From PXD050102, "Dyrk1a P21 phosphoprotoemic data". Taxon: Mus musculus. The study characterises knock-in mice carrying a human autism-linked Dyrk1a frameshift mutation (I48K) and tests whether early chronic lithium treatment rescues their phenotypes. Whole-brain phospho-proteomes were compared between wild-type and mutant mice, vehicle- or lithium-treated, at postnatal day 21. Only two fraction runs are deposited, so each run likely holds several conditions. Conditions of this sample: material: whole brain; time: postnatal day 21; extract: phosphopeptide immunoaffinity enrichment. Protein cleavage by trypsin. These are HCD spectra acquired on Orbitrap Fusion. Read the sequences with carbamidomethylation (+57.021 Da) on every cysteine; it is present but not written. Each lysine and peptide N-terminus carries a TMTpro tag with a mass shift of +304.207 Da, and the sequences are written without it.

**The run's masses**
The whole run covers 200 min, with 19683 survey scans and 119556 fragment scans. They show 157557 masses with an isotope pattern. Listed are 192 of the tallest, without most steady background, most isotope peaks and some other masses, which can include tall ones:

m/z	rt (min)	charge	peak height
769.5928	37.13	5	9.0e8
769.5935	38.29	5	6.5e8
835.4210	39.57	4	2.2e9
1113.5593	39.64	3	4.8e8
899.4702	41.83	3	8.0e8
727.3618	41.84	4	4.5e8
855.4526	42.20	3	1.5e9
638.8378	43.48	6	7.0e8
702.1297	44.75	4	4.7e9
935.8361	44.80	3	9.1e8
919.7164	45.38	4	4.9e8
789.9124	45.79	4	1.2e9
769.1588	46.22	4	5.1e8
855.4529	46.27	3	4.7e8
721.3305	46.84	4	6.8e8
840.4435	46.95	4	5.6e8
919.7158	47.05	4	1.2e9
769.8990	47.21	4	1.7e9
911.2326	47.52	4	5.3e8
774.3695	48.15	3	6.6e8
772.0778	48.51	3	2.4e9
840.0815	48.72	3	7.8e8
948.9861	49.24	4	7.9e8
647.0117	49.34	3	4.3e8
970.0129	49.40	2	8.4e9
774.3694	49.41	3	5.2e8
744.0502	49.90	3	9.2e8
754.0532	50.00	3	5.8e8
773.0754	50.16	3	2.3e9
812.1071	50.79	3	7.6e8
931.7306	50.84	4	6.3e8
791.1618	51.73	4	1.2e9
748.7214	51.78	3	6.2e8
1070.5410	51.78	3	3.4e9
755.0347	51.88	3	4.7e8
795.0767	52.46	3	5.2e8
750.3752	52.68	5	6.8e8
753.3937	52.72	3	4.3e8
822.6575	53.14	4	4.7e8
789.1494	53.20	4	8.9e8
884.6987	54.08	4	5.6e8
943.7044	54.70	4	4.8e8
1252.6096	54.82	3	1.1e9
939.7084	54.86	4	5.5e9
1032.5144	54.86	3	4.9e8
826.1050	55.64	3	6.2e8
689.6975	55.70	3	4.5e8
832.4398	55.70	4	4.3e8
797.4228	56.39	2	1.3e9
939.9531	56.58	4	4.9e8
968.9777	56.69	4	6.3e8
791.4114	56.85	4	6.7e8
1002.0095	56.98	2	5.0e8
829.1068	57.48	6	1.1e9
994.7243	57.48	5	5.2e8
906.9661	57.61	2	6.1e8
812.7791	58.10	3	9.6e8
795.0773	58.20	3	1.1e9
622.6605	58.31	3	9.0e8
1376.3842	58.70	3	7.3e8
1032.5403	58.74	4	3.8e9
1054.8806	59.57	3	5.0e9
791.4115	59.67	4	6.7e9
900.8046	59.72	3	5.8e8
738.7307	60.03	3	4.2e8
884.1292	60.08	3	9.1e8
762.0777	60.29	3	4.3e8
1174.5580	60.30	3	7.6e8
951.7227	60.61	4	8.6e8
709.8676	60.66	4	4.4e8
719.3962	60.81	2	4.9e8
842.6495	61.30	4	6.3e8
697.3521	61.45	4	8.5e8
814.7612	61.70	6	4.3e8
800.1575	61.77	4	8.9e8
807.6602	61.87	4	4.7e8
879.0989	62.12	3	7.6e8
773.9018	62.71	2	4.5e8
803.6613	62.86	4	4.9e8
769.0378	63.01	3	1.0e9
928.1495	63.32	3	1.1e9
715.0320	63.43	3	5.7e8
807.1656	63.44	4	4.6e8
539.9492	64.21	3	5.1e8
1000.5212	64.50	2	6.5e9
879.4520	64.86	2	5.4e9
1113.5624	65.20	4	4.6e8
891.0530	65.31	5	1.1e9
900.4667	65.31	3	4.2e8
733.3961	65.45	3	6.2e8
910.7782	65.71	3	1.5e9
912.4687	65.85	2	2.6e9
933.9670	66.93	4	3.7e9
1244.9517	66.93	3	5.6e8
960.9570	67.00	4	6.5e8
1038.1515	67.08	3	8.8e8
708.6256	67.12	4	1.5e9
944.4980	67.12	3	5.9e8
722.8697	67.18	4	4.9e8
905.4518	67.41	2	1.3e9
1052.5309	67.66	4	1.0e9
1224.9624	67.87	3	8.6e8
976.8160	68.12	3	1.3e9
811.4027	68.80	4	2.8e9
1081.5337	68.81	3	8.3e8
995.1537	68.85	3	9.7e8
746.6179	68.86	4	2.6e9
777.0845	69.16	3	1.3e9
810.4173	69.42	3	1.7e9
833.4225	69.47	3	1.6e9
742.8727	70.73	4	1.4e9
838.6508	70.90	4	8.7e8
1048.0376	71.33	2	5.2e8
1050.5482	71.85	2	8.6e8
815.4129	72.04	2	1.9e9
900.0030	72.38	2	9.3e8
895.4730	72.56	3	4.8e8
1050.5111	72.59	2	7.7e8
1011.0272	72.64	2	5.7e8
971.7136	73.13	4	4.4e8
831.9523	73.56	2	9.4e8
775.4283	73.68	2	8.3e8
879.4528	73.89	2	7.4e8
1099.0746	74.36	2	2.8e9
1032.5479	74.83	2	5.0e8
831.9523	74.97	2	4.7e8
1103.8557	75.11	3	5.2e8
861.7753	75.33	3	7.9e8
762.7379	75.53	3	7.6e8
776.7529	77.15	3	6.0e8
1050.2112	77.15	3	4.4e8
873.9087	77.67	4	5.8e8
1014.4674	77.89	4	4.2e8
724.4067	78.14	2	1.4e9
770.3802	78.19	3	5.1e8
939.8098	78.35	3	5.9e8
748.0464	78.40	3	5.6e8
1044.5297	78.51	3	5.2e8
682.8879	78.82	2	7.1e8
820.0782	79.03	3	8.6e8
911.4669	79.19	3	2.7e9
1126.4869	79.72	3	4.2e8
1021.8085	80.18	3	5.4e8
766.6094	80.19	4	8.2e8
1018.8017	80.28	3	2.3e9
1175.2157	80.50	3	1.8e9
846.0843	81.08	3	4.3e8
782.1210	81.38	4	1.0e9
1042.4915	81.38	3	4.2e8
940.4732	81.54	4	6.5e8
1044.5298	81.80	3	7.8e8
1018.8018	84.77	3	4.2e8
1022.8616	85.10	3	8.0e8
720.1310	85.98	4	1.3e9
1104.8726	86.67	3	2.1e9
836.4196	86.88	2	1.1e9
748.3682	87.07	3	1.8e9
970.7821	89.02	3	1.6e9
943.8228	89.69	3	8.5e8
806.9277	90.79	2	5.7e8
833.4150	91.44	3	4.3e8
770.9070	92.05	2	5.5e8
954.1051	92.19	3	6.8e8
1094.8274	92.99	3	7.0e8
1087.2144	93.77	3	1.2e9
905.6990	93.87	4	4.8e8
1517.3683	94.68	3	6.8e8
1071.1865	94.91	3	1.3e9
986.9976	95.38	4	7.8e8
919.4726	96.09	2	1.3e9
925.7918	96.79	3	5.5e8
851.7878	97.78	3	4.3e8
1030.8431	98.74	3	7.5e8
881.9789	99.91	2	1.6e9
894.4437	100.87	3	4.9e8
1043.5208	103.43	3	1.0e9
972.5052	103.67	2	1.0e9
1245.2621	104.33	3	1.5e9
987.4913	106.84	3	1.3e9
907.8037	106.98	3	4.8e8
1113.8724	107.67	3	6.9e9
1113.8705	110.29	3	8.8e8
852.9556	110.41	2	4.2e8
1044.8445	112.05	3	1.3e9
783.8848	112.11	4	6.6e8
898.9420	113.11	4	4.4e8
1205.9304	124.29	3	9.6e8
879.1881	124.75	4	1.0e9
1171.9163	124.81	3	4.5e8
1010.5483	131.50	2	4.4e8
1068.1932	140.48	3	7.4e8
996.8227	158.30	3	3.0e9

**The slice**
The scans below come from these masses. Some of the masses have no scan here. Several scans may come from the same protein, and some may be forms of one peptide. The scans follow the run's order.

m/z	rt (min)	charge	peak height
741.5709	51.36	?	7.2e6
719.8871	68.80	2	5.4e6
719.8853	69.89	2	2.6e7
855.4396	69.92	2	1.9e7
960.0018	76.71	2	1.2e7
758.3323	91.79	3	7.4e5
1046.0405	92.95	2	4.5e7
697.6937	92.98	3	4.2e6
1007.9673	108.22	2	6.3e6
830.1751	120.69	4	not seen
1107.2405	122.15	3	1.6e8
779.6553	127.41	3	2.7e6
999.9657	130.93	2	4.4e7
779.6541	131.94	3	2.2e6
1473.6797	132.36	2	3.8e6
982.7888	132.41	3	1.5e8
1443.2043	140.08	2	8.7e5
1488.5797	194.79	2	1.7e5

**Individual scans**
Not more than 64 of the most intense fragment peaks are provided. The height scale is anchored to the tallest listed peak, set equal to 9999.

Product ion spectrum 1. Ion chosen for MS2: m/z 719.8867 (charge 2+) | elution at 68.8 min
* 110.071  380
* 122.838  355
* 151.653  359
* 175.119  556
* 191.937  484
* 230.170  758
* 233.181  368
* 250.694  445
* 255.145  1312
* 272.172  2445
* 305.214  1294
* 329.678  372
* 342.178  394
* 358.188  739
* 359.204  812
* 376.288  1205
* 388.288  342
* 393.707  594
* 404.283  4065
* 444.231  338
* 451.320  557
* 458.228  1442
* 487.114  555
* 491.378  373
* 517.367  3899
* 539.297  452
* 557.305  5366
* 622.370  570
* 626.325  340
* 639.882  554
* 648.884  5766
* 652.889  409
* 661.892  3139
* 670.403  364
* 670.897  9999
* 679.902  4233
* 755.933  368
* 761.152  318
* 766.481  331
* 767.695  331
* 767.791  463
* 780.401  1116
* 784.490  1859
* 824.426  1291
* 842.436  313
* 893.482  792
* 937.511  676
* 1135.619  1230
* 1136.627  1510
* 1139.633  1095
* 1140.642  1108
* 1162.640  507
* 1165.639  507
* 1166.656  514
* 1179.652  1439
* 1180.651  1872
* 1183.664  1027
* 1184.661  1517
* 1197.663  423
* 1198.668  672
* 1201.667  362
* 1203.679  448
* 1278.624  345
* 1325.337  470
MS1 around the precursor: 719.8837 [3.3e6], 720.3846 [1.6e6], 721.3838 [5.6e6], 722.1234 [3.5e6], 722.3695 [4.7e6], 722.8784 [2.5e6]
Hits:
1. VLPTS(+79.97)PTSPR (prob. 95%)
Protein: SH3 and multiple ankyrin repeat domains protein 1 (Shank1, D3YZU1)
Peak assignments:
175.119,y1
255.145,y2-17
272.172,y2
305.214,intact tag
342.178,y3-17
359.204,y3
376.288,a1
404.283,b1
517.367,b2
539.297,y5-18
557.305,y5
626.325,y6-98
670.897,precursor-98^2
784.490,b5-98
824.426,y8-98
937.511,y9-98

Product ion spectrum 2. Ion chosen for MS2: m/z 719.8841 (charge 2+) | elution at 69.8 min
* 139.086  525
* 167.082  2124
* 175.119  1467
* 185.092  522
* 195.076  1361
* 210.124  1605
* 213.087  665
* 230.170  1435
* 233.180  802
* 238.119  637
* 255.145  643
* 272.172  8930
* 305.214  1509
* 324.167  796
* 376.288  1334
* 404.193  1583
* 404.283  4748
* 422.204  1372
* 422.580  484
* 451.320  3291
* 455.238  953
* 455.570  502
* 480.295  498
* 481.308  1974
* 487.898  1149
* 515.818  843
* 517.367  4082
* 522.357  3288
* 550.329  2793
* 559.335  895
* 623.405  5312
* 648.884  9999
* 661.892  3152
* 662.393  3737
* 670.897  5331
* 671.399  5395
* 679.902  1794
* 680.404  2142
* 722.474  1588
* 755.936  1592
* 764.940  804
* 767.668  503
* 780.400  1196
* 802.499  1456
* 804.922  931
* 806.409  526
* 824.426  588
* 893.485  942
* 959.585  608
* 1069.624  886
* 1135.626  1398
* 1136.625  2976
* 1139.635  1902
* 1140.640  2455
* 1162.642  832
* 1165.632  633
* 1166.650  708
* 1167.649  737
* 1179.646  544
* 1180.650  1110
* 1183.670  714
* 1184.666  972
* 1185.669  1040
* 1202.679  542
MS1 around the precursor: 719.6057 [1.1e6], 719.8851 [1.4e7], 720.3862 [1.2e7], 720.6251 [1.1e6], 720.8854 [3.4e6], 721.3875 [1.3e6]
Same precursor as scan 1. A modification may sit on another residue here, which would move the fragments between the two sites. The peaks in common include scan 1's b1, b2, y1 and y2.
Hits:
1. VLPTSPTS(+79.97)PR (prob. 95%)
Protein: SH3 and multiple ankyrin repeat domains protein 1 (Shank1, D3YZU1)
Peak assignments:
175.119,y1
255.145,y2-17
272.172,y2
305.214,intact tag
376.288,a1
404.283,b1
517.367,b2
670.897,precursor-98^2
671.399,precursor-98^2+i
802.499,b5
824.426,y8-98
1069.624,b8-98

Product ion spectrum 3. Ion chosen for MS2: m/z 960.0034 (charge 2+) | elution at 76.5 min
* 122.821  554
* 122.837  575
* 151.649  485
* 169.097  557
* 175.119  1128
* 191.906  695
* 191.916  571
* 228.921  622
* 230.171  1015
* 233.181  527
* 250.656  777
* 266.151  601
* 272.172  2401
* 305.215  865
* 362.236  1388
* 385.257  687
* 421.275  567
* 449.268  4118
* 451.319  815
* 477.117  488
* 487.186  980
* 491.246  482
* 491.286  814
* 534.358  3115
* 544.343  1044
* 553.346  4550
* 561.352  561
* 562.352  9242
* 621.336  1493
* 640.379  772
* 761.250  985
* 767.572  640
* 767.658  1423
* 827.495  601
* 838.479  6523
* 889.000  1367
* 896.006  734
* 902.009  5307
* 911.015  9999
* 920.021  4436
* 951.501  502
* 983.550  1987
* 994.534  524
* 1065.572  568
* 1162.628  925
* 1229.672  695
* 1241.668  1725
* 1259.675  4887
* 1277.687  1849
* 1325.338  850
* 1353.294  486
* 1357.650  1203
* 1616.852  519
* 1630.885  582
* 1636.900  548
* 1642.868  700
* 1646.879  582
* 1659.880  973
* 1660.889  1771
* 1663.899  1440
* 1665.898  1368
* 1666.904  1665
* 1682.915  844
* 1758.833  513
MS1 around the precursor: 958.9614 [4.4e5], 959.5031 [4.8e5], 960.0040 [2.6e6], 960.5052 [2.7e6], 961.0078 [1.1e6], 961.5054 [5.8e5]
Hits:
1. GSLPPASS(+79.97)PTSPALPR (prob. 85%)
2. GSLPPAS(+79.97)SPTSPALPR (prob. 15%)
The site of the modification is ambiguous.
Protein: SH3 and multiple ankyrin repeat domains protein 1 (Shank1, D3YZU1)
Peak assignments under the best match:
169.097,int PA
175.119,y1
266.151,int PPA
272.172,y2
305.215,intact tag
362.236,b1
385.257,y3
421.275,a2
449.268,b2
534.358,a3
544.343,b3-18
553.346,y5
562.352,b3
640.379,y6
827.495,b6
838.479,y8
911.015,precursor-98^2
983.550,b8-98
994.534,y10-98
1065.572,y11-98
1162.628,y12-98
1259.675,y13-98
1357.650,y13

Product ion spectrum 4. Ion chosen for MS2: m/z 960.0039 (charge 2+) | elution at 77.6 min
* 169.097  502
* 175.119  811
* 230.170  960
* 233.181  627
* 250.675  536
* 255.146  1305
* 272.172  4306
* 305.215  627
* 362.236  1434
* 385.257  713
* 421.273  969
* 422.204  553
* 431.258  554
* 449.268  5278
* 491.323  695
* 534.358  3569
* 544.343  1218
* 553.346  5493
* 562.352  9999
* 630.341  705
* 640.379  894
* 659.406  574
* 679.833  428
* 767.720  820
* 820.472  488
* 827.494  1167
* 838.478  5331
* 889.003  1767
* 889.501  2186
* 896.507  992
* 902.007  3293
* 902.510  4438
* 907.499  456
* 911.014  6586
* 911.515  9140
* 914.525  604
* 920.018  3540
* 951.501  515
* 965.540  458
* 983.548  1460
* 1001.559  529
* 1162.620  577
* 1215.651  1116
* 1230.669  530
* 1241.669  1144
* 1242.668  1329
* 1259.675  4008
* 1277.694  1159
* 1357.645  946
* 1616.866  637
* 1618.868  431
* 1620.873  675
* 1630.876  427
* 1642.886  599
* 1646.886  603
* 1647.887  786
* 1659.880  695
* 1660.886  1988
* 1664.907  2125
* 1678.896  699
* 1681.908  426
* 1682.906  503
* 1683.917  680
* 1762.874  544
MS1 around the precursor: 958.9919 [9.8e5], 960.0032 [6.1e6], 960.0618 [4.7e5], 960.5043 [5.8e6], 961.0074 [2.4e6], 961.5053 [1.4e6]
Same precursor as scan 3. Recurring here: that scan's b6, y1, y2, y3, y5, y6, y8 and y13.
Hits:
1. GSLPPASS(+79.97)PTSPALPR (prob. 95%)
Protein: SH3 and multiple ankyrin repeat domains protein 1 (Shank1, D3YZU1)
Peak assignments:
169.097,int PA
175.119,y1
255.146,y2-17
272.172,y2
305.215,intact tag
362.236,b1
385.257,y3
421.273,a2
431.258,b2-18
449.268,b2
534.358,a3
544.343,b3-18
553.346,y5
562.352,b3
630.341,y13-98^2
640.379,y6
659.406,b4
820.472,y8-18
827.494,b6
838.478,y8
907.499,y9-98
911.014,precursor-98^2
911.515,precursor-98^2+i
914.525,b7
983.548,b8-98
1162.620,y12-98
1259.675,y13-98
1357.645,y13

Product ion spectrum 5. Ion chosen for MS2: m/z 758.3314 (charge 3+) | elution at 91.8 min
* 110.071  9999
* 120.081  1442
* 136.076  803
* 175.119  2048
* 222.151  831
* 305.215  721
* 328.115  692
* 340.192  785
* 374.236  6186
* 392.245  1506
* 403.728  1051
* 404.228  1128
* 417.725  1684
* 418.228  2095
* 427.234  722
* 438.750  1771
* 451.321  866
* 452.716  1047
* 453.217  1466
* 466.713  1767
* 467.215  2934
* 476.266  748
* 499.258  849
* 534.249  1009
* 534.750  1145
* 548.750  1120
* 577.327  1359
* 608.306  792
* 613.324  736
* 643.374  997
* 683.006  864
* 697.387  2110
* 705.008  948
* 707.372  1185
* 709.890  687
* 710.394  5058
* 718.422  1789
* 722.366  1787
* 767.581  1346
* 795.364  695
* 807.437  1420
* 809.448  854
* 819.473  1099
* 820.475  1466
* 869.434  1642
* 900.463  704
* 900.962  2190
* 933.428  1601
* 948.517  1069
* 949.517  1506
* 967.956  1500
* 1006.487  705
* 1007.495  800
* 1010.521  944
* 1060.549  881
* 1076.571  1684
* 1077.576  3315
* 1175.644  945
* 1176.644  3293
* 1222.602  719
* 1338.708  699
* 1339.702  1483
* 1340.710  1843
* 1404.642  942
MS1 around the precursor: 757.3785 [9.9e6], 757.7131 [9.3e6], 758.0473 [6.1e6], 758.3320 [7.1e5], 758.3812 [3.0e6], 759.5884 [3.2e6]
Hits:
1. SM(+15.99)S(+79.97)VPDDAHFSMM(+15.99)VFR (prob. 45%)
2. SM(+15.99)S(+79.97)VPDDAHFSM(+15.99)MVFR (prob. 40%)
3. S(+79.97)M(+15.99)SVPDDAHFSM(+15.99)MVFR (prob. 5%)
The site of the modification is ambiguous.
Protein: SH3 and multiple ankyrin repeat domains protein 1 (Shank1, D3YZU1)
Peak assignments under the best match:
110.071,imm H
120.081,imm F
175.119,y1
305.215,intact tag
328.115,int PDD
392.245,b1
404.228,y3-17
467.215,y7^2
608.306,b3-98
707.372,b4-98
722.366,y6-64
869.434,y7-64
933.428,y7
1006.487,y8-64
1007.495,y8-64+i
1404.642,y12-64

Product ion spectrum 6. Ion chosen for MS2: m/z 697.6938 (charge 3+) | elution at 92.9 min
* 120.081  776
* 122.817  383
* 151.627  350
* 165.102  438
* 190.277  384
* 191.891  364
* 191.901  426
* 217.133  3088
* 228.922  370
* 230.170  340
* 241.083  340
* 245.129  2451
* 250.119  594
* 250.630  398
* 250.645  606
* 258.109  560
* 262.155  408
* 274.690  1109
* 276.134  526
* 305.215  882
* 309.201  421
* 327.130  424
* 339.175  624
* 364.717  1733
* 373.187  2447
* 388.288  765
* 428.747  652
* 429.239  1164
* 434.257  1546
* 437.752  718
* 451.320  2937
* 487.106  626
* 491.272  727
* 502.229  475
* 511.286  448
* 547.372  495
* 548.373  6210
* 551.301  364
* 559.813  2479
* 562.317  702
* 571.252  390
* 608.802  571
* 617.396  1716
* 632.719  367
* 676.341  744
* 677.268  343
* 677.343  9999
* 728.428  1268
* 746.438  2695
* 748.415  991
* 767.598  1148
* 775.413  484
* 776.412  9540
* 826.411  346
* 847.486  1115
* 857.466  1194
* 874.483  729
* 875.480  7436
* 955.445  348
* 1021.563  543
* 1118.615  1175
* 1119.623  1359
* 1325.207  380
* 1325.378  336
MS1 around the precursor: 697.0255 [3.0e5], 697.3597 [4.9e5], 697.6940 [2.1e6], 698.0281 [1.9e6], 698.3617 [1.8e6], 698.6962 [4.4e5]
Hits:
1. EQDVVPFQES(+79.97)PK (prob. 99%)
Protein: SH3 and multiple ankyrin repeat domains protein 1 (Shank1, D3YZU1)
Peak assignments:
120.081,imm F
217.133,int PF-28
245.129,int PF
258.109,int QE
274.690,y2^2
276.134,int FQ
305.215,intact tag
309.201,y3-98^2
373.187,int PFQ
434.257,b1
437.752,y5-98^2
451.320,y1
502.229,int PFQE
511.286,y6-98^2
548.373,y2
559.813,y7-98^2
562.317,b2
608.802,y7^2
617.396,y3-98
677.343,b3
746.438,y4-98
748.415,a4
776.412,b4
826.411,y4-18
847.486,a5
857.466,b5-18
875.480,b5
955.445,y5-17
1021.563,y6-98
1118.615,y7-98
1119.623,y7-98+i

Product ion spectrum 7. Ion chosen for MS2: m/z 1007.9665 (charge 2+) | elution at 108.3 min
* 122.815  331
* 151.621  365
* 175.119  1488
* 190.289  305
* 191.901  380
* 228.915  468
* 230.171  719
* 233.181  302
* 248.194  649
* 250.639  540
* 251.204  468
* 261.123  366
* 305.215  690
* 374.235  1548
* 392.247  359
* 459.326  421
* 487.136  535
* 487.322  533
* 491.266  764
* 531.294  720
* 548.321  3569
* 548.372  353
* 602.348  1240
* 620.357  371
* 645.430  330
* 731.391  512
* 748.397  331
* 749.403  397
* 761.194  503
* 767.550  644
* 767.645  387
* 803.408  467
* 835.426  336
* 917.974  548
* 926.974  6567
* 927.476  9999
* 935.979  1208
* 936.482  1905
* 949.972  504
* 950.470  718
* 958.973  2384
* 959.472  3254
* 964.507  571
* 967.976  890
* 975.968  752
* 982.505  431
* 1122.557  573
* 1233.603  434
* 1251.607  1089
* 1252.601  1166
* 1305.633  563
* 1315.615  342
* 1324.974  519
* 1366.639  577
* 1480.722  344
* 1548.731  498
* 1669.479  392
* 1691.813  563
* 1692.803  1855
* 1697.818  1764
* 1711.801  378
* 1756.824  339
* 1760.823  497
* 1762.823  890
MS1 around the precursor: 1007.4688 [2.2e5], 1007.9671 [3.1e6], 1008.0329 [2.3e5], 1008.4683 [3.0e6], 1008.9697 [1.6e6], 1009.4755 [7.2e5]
Hits:
1. S(+79.97)IDEGM(+15.99)FSAEPYLR (prob. 99%)
Protein: SH3 and multiple ankyrin repeat domains protein 1 (Shank1, D3YZU1)
Peak assignments:
175.119,y1
305.215,intact tag
487.322,b2-98
531.294,y4-17
548.321,y4
602.348,b3-98
731.391,b4-98
748.397,y6
835.426,y7
958.973,precursor-98^2
959.472,precursor-98^2+i
964.507,y8-18
975.968,precursor-64^2
982.505,y8
1122.557,y10-64
1251.607,y11-64
1252.601,y11-64+i
1315.615,y11
1366.639,y12-64

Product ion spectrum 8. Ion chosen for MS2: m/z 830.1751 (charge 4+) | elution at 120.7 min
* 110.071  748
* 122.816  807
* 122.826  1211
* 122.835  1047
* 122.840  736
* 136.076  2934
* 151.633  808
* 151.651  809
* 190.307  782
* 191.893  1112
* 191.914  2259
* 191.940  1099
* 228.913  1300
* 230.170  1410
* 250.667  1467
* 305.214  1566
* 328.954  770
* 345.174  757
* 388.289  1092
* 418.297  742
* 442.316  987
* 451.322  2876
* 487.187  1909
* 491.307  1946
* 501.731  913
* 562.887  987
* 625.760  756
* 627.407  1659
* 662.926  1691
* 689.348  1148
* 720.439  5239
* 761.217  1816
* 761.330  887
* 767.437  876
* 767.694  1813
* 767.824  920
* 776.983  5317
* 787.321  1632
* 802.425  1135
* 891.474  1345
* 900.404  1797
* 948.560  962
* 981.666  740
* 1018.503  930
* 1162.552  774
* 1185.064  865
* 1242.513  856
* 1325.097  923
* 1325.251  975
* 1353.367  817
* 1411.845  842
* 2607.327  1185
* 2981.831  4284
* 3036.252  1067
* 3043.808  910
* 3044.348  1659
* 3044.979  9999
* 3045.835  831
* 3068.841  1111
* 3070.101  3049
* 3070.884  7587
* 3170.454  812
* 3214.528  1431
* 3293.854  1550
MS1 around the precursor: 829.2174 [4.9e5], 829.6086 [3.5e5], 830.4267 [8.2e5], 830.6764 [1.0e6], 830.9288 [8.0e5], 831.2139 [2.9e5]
Hits:
1. S(+79.97)AEDLTDGSYDDILNAEQLKK (prob. 90%)
Protein: Armadillo repeat-containing protein 10 (Armc10, Q9D0L7)
Peak assignments:
136.076,imm Y
305.214,intact tag
442.316,y2^2
451.322,y1
562.887,y4^2
627.407,y5^2
662.926,y6^2
689.348,b4-98
787.321,b4
802.425,b5-98
900.404,b5
1018.503,b7-98
1162.552,b9-98
1242.513,b9-18

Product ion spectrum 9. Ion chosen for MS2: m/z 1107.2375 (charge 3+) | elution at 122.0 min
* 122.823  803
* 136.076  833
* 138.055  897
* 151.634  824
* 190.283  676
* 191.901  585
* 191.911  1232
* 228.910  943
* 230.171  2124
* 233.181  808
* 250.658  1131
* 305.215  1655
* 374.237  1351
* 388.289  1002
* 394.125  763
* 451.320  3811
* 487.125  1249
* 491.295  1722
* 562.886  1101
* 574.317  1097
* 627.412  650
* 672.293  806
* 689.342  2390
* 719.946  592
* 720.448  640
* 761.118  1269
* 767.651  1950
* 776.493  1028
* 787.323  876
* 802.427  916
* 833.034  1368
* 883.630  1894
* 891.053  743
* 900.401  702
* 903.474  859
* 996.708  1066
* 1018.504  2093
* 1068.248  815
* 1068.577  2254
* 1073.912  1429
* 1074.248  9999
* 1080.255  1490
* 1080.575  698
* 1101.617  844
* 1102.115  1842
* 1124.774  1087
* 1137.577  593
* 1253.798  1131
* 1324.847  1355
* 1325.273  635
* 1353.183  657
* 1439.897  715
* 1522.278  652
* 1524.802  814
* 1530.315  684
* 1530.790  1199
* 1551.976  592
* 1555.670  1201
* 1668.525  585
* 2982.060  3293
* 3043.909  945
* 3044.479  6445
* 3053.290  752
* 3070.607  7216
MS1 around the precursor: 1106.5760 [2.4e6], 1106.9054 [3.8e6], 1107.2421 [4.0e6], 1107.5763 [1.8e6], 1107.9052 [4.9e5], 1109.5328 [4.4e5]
Hits:
1. S(+79.97)AEDLTDGSYDDILNAEQLKK at M+2 (prob. 99%)
Protein: Armadillo repeat-containing protein 10 (Armc10, Q9D0L7)
Peak assignments:
136.076,imm Y
305.215,intact tag
394.125,int YDD
451.320,y1
562.886,y4^2
574.317,b3-98
627.412,y5^2
672.293,b3
689.342,b4-98
719.946,y7^2
720.448,y7^2+i
776.493,y8^2
787.323,b4
802.427,b5-98
833.034,y9^2
883.630,y2
900.401,b5
903.474,b6-98
996.708,y3
1018.504,b7-98
1073.912,precursor-98^3
1074.248,precursor-98^3+i
1101.617,y14^2
1102.115,y14^2+i
1124.774,y4
1253.798,y5
1324.847,y6
1551.976,y8
1555.670,b12-98

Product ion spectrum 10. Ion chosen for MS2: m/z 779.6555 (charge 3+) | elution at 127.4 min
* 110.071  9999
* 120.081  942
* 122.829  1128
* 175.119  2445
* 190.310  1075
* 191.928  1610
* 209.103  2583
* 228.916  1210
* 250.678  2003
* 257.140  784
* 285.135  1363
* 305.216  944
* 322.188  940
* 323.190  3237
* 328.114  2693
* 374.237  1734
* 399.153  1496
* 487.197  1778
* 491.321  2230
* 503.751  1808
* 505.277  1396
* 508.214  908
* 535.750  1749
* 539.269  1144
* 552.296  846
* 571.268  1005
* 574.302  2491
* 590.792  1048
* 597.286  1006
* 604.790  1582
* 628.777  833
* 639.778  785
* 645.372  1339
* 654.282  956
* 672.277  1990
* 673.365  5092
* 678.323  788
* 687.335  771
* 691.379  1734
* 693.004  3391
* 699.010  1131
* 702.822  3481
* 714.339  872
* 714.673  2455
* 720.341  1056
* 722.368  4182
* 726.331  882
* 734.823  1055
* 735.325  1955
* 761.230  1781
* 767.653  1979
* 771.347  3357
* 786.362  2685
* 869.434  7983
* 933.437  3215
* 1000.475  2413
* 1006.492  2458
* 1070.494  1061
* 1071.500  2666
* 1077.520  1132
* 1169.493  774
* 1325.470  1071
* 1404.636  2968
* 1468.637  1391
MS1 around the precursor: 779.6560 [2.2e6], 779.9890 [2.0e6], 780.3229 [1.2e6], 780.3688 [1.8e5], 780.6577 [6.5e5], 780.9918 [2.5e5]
Hits:
1. S(+79.97)MS(+79.97)VPDDAHFSM(+15.99)MVFR (prob. 90%)
2. S(+79.97)MS(+79.97)VPDDAHFSMM(+15.99)VFR (prob. 5%)
The site of the modification is ambiguous.
Protein: SH3 and multiple ankyrin repeat domains protein 1 (Shank1, D3YZU1)
Peak assignments under the best match:
110.071,imm H
120.081,imm F
175.119,y1
305.216,intact tag
322.188,y2
328.114,int PDD
399.153,int PDDA
503.751,y8-64^2
505.277,b2-98
535.750,y8^2
539.269,y9-64^2
552.296,y4
571.268,y9^2
628.777,y10^2
672.277,b3-98
702.822,y12-64^2
722.368,y6-64
734.823,y12^2
771.347,b4-98
786.362,y6
869.434,y7-64
933.437,y7
1006.492,y8-64
1070.494,y8
1169.493,b8-98
1404.636,y12-64
1468.637,y12

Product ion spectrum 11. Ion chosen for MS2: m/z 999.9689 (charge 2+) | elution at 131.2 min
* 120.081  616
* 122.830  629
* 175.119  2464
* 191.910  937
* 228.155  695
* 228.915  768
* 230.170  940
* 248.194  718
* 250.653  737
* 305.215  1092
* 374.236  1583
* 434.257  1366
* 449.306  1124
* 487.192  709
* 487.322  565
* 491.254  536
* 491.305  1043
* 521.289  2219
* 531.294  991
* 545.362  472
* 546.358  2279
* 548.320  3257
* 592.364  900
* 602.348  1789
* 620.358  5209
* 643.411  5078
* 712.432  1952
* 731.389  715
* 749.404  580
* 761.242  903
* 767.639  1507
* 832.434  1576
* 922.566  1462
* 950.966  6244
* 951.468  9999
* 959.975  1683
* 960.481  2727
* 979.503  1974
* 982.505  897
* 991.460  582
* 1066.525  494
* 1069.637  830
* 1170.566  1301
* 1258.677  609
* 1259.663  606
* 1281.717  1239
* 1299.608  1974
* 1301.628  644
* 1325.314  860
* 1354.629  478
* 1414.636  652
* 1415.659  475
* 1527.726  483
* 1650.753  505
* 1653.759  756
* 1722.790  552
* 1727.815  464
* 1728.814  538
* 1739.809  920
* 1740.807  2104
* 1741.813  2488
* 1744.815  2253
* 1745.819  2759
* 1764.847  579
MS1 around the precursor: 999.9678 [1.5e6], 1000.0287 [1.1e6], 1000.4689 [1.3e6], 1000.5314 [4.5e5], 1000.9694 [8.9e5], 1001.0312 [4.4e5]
Compared with scan 7, the neutral mass is about 16.00 Da lighter. The peaks in common include scan 7's y1, y4 and y8. Moved by the same mass: scan 7's y11 to 1299.608.
Hits:
1. S(+79.97)IDEGMFSAEPYLR (prob. 99%)
Protein: SH3 and multiple ankyrin repeat domains protein 1 (Shank1, D3YZU1)
Peak assignments:
120.081,imm F
175.119,y1
305.215,intact tag
487.322,b2-98
531.294,y4-17
548.320,y4
602.348,b3-98
731.389,b4-98
982.505,y8
991.460,precursor-17^2
1066.525,b7-98
1170.566,y10
1299.608,y11
1414.636,y12
1527.726,y13

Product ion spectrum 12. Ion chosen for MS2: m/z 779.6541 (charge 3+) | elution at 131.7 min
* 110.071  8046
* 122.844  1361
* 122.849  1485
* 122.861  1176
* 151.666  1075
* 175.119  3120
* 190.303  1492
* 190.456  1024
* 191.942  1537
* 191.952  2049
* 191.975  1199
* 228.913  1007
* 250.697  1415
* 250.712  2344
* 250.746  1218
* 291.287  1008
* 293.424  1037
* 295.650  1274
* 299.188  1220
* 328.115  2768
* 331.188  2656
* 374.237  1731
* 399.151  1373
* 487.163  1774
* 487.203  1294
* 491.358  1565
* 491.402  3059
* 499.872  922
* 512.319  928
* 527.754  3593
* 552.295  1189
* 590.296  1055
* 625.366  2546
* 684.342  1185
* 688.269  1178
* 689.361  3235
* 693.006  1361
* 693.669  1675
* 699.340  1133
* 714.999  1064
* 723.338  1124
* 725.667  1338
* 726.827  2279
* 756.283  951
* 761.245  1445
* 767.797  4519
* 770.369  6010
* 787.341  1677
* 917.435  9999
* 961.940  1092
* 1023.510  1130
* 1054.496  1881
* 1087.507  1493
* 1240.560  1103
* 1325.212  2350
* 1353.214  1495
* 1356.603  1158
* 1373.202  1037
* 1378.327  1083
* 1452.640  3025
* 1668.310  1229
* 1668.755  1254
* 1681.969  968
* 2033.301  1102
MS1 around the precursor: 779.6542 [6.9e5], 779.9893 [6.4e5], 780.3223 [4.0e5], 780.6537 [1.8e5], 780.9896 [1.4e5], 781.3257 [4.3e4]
Hits:
1. S(+79.97)M(+15.99)S(+79.97)VPDDAHFSMMVFR (prob. 99%)
Protein: SH3 and multiple ankyrin repeat domains protein 1 (Shank1, D3YZU1)
Peak assignments:
110.071,imm H
175.119,y1
328.115,int PDD
399.151,int PDDA
527.754,y8^2
552.295,y4
688.269,b3-98
726.827,y12^2
770.369,y6
787.341,b4-98
917.435,y7
1054.496,y8
1240.560,y10
1452.640,y12

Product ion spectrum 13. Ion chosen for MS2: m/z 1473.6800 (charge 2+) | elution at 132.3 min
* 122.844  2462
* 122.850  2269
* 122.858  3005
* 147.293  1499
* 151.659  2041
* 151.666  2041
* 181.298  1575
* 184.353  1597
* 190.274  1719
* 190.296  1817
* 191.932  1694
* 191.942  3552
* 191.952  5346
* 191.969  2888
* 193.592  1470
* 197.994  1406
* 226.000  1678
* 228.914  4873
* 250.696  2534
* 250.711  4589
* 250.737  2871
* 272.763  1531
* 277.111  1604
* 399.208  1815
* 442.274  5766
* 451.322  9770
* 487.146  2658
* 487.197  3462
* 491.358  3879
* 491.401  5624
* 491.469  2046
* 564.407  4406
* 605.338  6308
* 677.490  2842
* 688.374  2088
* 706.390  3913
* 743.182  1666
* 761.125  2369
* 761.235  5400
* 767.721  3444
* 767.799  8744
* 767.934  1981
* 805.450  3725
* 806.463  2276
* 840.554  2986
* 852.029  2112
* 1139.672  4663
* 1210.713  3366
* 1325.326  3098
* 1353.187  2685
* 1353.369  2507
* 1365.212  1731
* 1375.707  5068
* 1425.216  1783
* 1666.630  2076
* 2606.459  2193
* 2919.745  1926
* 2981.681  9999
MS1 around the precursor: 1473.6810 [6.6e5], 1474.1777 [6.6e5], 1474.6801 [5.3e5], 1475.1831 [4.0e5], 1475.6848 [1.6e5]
Hits:
1. HYTVGS(+79.97)YDS(+79.97)FDAPSDYIIK (prob. 40%)
2. HYTVGSY(+79.97)DS(+79.97)FDAPSDYIIK (prob. 25%)
3. HYTVGS(+79.97)Y(+79.97)DSFDAPSDYIIK (prob. 25%)
The site of the modification is ambiguous.
Protein: a variant or close relative of SH3 and multiple ankyrin repeat domains protein 1 (Shank1, D3YZU1)
Peak assignments under the best match:
442.274,b1
451.322,y1
564.407,y2
605.338,b2
677.490,y3
688.374,b3-18
706.390,b3
805.450,b4
840.554,y4
1139.672,y7
1210.713,y8

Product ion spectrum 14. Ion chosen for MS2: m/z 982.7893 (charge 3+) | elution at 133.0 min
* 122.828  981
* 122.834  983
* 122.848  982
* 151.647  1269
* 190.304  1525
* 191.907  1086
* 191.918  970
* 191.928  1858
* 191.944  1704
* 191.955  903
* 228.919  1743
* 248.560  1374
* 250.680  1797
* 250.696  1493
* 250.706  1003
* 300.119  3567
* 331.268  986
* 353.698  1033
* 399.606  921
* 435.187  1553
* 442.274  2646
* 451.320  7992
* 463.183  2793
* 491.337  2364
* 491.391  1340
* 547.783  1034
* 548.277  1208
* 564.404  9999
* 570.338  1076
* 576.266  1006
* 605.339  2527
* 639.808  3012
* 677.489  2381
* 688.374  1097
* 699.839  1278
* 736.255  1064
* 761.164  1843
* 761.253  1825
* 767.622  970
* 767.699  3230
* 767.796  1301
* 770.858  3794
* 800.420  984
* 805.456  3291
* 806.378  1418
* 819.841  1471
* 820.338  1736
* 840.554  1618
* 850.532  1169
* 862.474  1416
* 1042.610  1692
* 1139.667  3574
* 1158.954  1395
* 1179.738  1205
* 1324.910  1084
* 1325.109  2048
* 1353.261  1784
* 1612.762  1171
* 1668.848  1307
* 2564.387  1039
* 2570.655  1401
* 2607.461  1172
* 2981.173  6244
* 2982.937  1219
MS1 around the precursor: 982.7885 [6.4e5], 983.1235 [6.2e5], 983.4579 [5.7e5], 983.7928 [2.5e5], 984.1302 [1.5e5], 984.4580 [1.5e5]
Hits:
1. HYTVGS(+79.97)YDS(+79.97)FDAPSDYIIK (prob. 70%)
2. HYTVGSY(+79.97)DS(+79.97)FDAPSDYIIK (prob. 15%)
3. HYTVGS(+79.97)Y(+79.97)DSFDAPSDYIIK (prob. 10%)
The site of the modification is ambiguous.
Protein: a variant or close relative of SH3 and multiple ankyrin repeat domains protein 1 (Shank1, D3YZU1)
Peak assignments under the best match:
300.119,int PSD
353.698,b3^2
442.274,b1
451.320,y1
463.183,int PSDY
547.783,b7-98^2
564.404,y2
570.338,y7^2
576.266,int PSDYI
605.339,b2
677.489,y3
688.374,b3-18
805.456,b4
819.841,b11-98^2
820.338,b11-98^2+i
840.554,y4
862.474,b5
1042.610,y6
1139.667,y7

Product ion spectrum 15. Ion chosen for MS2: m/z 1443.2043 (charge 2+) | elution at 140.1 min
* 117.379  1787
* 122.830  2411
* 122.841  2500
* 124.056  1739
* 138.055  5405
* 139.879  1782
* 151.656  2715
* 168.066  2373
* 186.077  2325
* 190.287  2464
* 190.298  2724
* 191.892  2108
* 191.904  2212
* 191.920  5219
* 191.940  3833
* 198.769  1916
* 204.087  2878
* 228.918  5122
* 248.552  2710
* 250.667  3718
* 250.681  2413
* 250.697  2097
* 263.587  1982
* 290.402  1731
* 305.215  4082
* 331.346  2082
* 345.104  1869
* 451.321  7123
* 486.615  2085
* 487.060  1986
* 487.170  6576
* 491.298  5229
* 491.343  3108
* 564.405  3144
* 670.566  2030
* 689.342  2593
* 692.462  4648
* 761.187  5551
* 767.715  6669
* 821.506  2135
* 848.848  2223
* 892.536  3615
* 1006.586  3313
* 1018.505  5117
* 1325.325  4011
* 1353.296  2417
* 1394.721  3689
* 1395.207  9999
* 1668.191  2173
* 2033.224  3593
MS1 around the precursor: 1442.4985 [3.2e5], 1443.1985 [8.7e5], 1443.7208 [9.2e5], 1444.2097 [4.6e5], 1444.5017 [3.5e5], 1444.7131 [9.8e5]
Hits:
1. S(+79.97)AEDLTDGSYDDILNAEQLK (prob. 85%)
Protein: Armadillo repeat-containing protein 10 (Armc10, Q9D0L7)
Peak assignments:
305.215,intact tag
451.321,y1
564.405,y2
689.342,b4-98
692.462,y3
821.506,y4
892.536,y5
1006.586,y6
1018.505,b7-98

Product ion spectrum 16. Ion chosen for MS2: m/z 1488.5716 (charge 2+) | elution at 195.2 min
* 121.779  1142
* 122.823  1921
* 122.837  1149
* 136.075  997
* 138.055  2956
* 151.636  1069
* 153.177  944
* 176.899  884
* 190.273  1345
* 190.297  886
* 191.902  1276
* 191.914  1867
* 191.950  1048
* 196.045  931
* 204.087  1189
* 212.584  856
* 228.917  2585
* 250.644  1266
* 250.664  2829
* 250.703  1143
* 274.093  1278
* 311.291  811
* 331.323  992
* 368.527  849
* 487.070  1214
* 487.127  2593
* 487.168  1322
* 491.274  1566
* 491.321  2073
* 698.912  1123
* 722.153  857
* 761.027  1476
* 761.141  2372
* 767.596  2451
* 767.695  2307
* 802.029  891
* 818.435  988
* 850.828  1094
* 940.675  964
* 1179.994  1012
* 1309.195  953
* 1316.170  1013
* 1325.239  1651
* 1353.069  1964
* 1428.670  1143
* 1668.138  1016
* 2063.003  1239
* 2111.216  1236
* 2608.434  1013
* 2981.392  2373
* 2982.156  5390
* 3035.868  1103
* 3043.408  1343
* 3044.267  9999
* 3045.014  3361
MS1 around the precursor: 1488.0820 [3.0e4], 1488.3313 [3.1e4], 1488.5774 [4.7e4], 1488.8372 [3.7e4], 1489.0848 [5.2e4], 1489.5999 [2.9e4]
Hits: no peptide assigned

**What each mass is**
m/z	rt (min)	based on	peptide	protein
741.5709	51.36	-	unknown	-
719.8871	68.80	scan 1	VLPTS(+79.97)PTSPR	Shank1
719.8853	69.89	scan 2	VLPTSPTS(+79.97)PR	Shank1
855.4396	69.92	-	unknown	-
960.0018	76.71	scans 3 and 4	GSLPPASS(+79.97)PTSPALPR	Shank1
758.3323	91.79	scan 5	SM(+15.99)S(+79.97)VPDDAHFSMM(+15.99)VFR (site uncertain)	Shank1
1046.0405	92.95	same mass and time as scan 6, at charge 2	EQDVVPFQES(+79.97)PK	Shank1
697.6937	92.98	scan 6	EQDVVPFQES(+79.97)PK	Shank1
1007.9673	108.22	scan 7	S(+79.97)IDEGM(+15.99)FSAEPYLR	Shank1
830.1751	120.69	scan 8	S(+79.97)AEDLTDGSYDDILNAEQLKK	Armc10
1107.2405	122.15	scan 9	S(+79.97)AEDLTDGSYDDILNAEQLKK at M+2	Armc10
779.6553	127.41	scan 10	S(+79.97)MS(+79.97)VPDDAHFSM(+15.99)MVFR (site uncertain)	Shank1
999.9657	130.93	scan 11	S(+79.97)IDEGMFSAEPYLR	Shank1
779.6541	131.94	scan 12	S(+79.97)M(+15.99)S(+79.97)VPDDAHFSMMVFR	Shank1
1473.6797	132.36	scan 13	HYTVGS(+79.97)YDS(+79.97)FDAPSDYIIK (site uncertain)	a variant or close relative of Shank1
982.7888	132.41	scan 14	HYTVGS(+79.97)YDS(+79.97)FDAPSDYIIK (site uncertain)	a variant or close relative of Shank1
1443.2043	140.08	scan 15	S(+79.97)AEDLTDGSYDDILNAEQLK	Armc10
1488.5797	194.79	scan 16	unknown	-

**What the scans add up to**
- Scans 1, 2, 3, 4, 5, 6, 7, 10, 11, 12, 13 and 14: 6 peptides of SH3 and multiple ankyrin repeat domains protein 1 (Shank1, D3YZU1) or of its close relatives.
- Scans 8, 9 and 15: 2 peptides of Armadillo repeat-containing protein 10 (Armc10, Q9D0L7). These scans cover residues 43-63 of its 306 residues.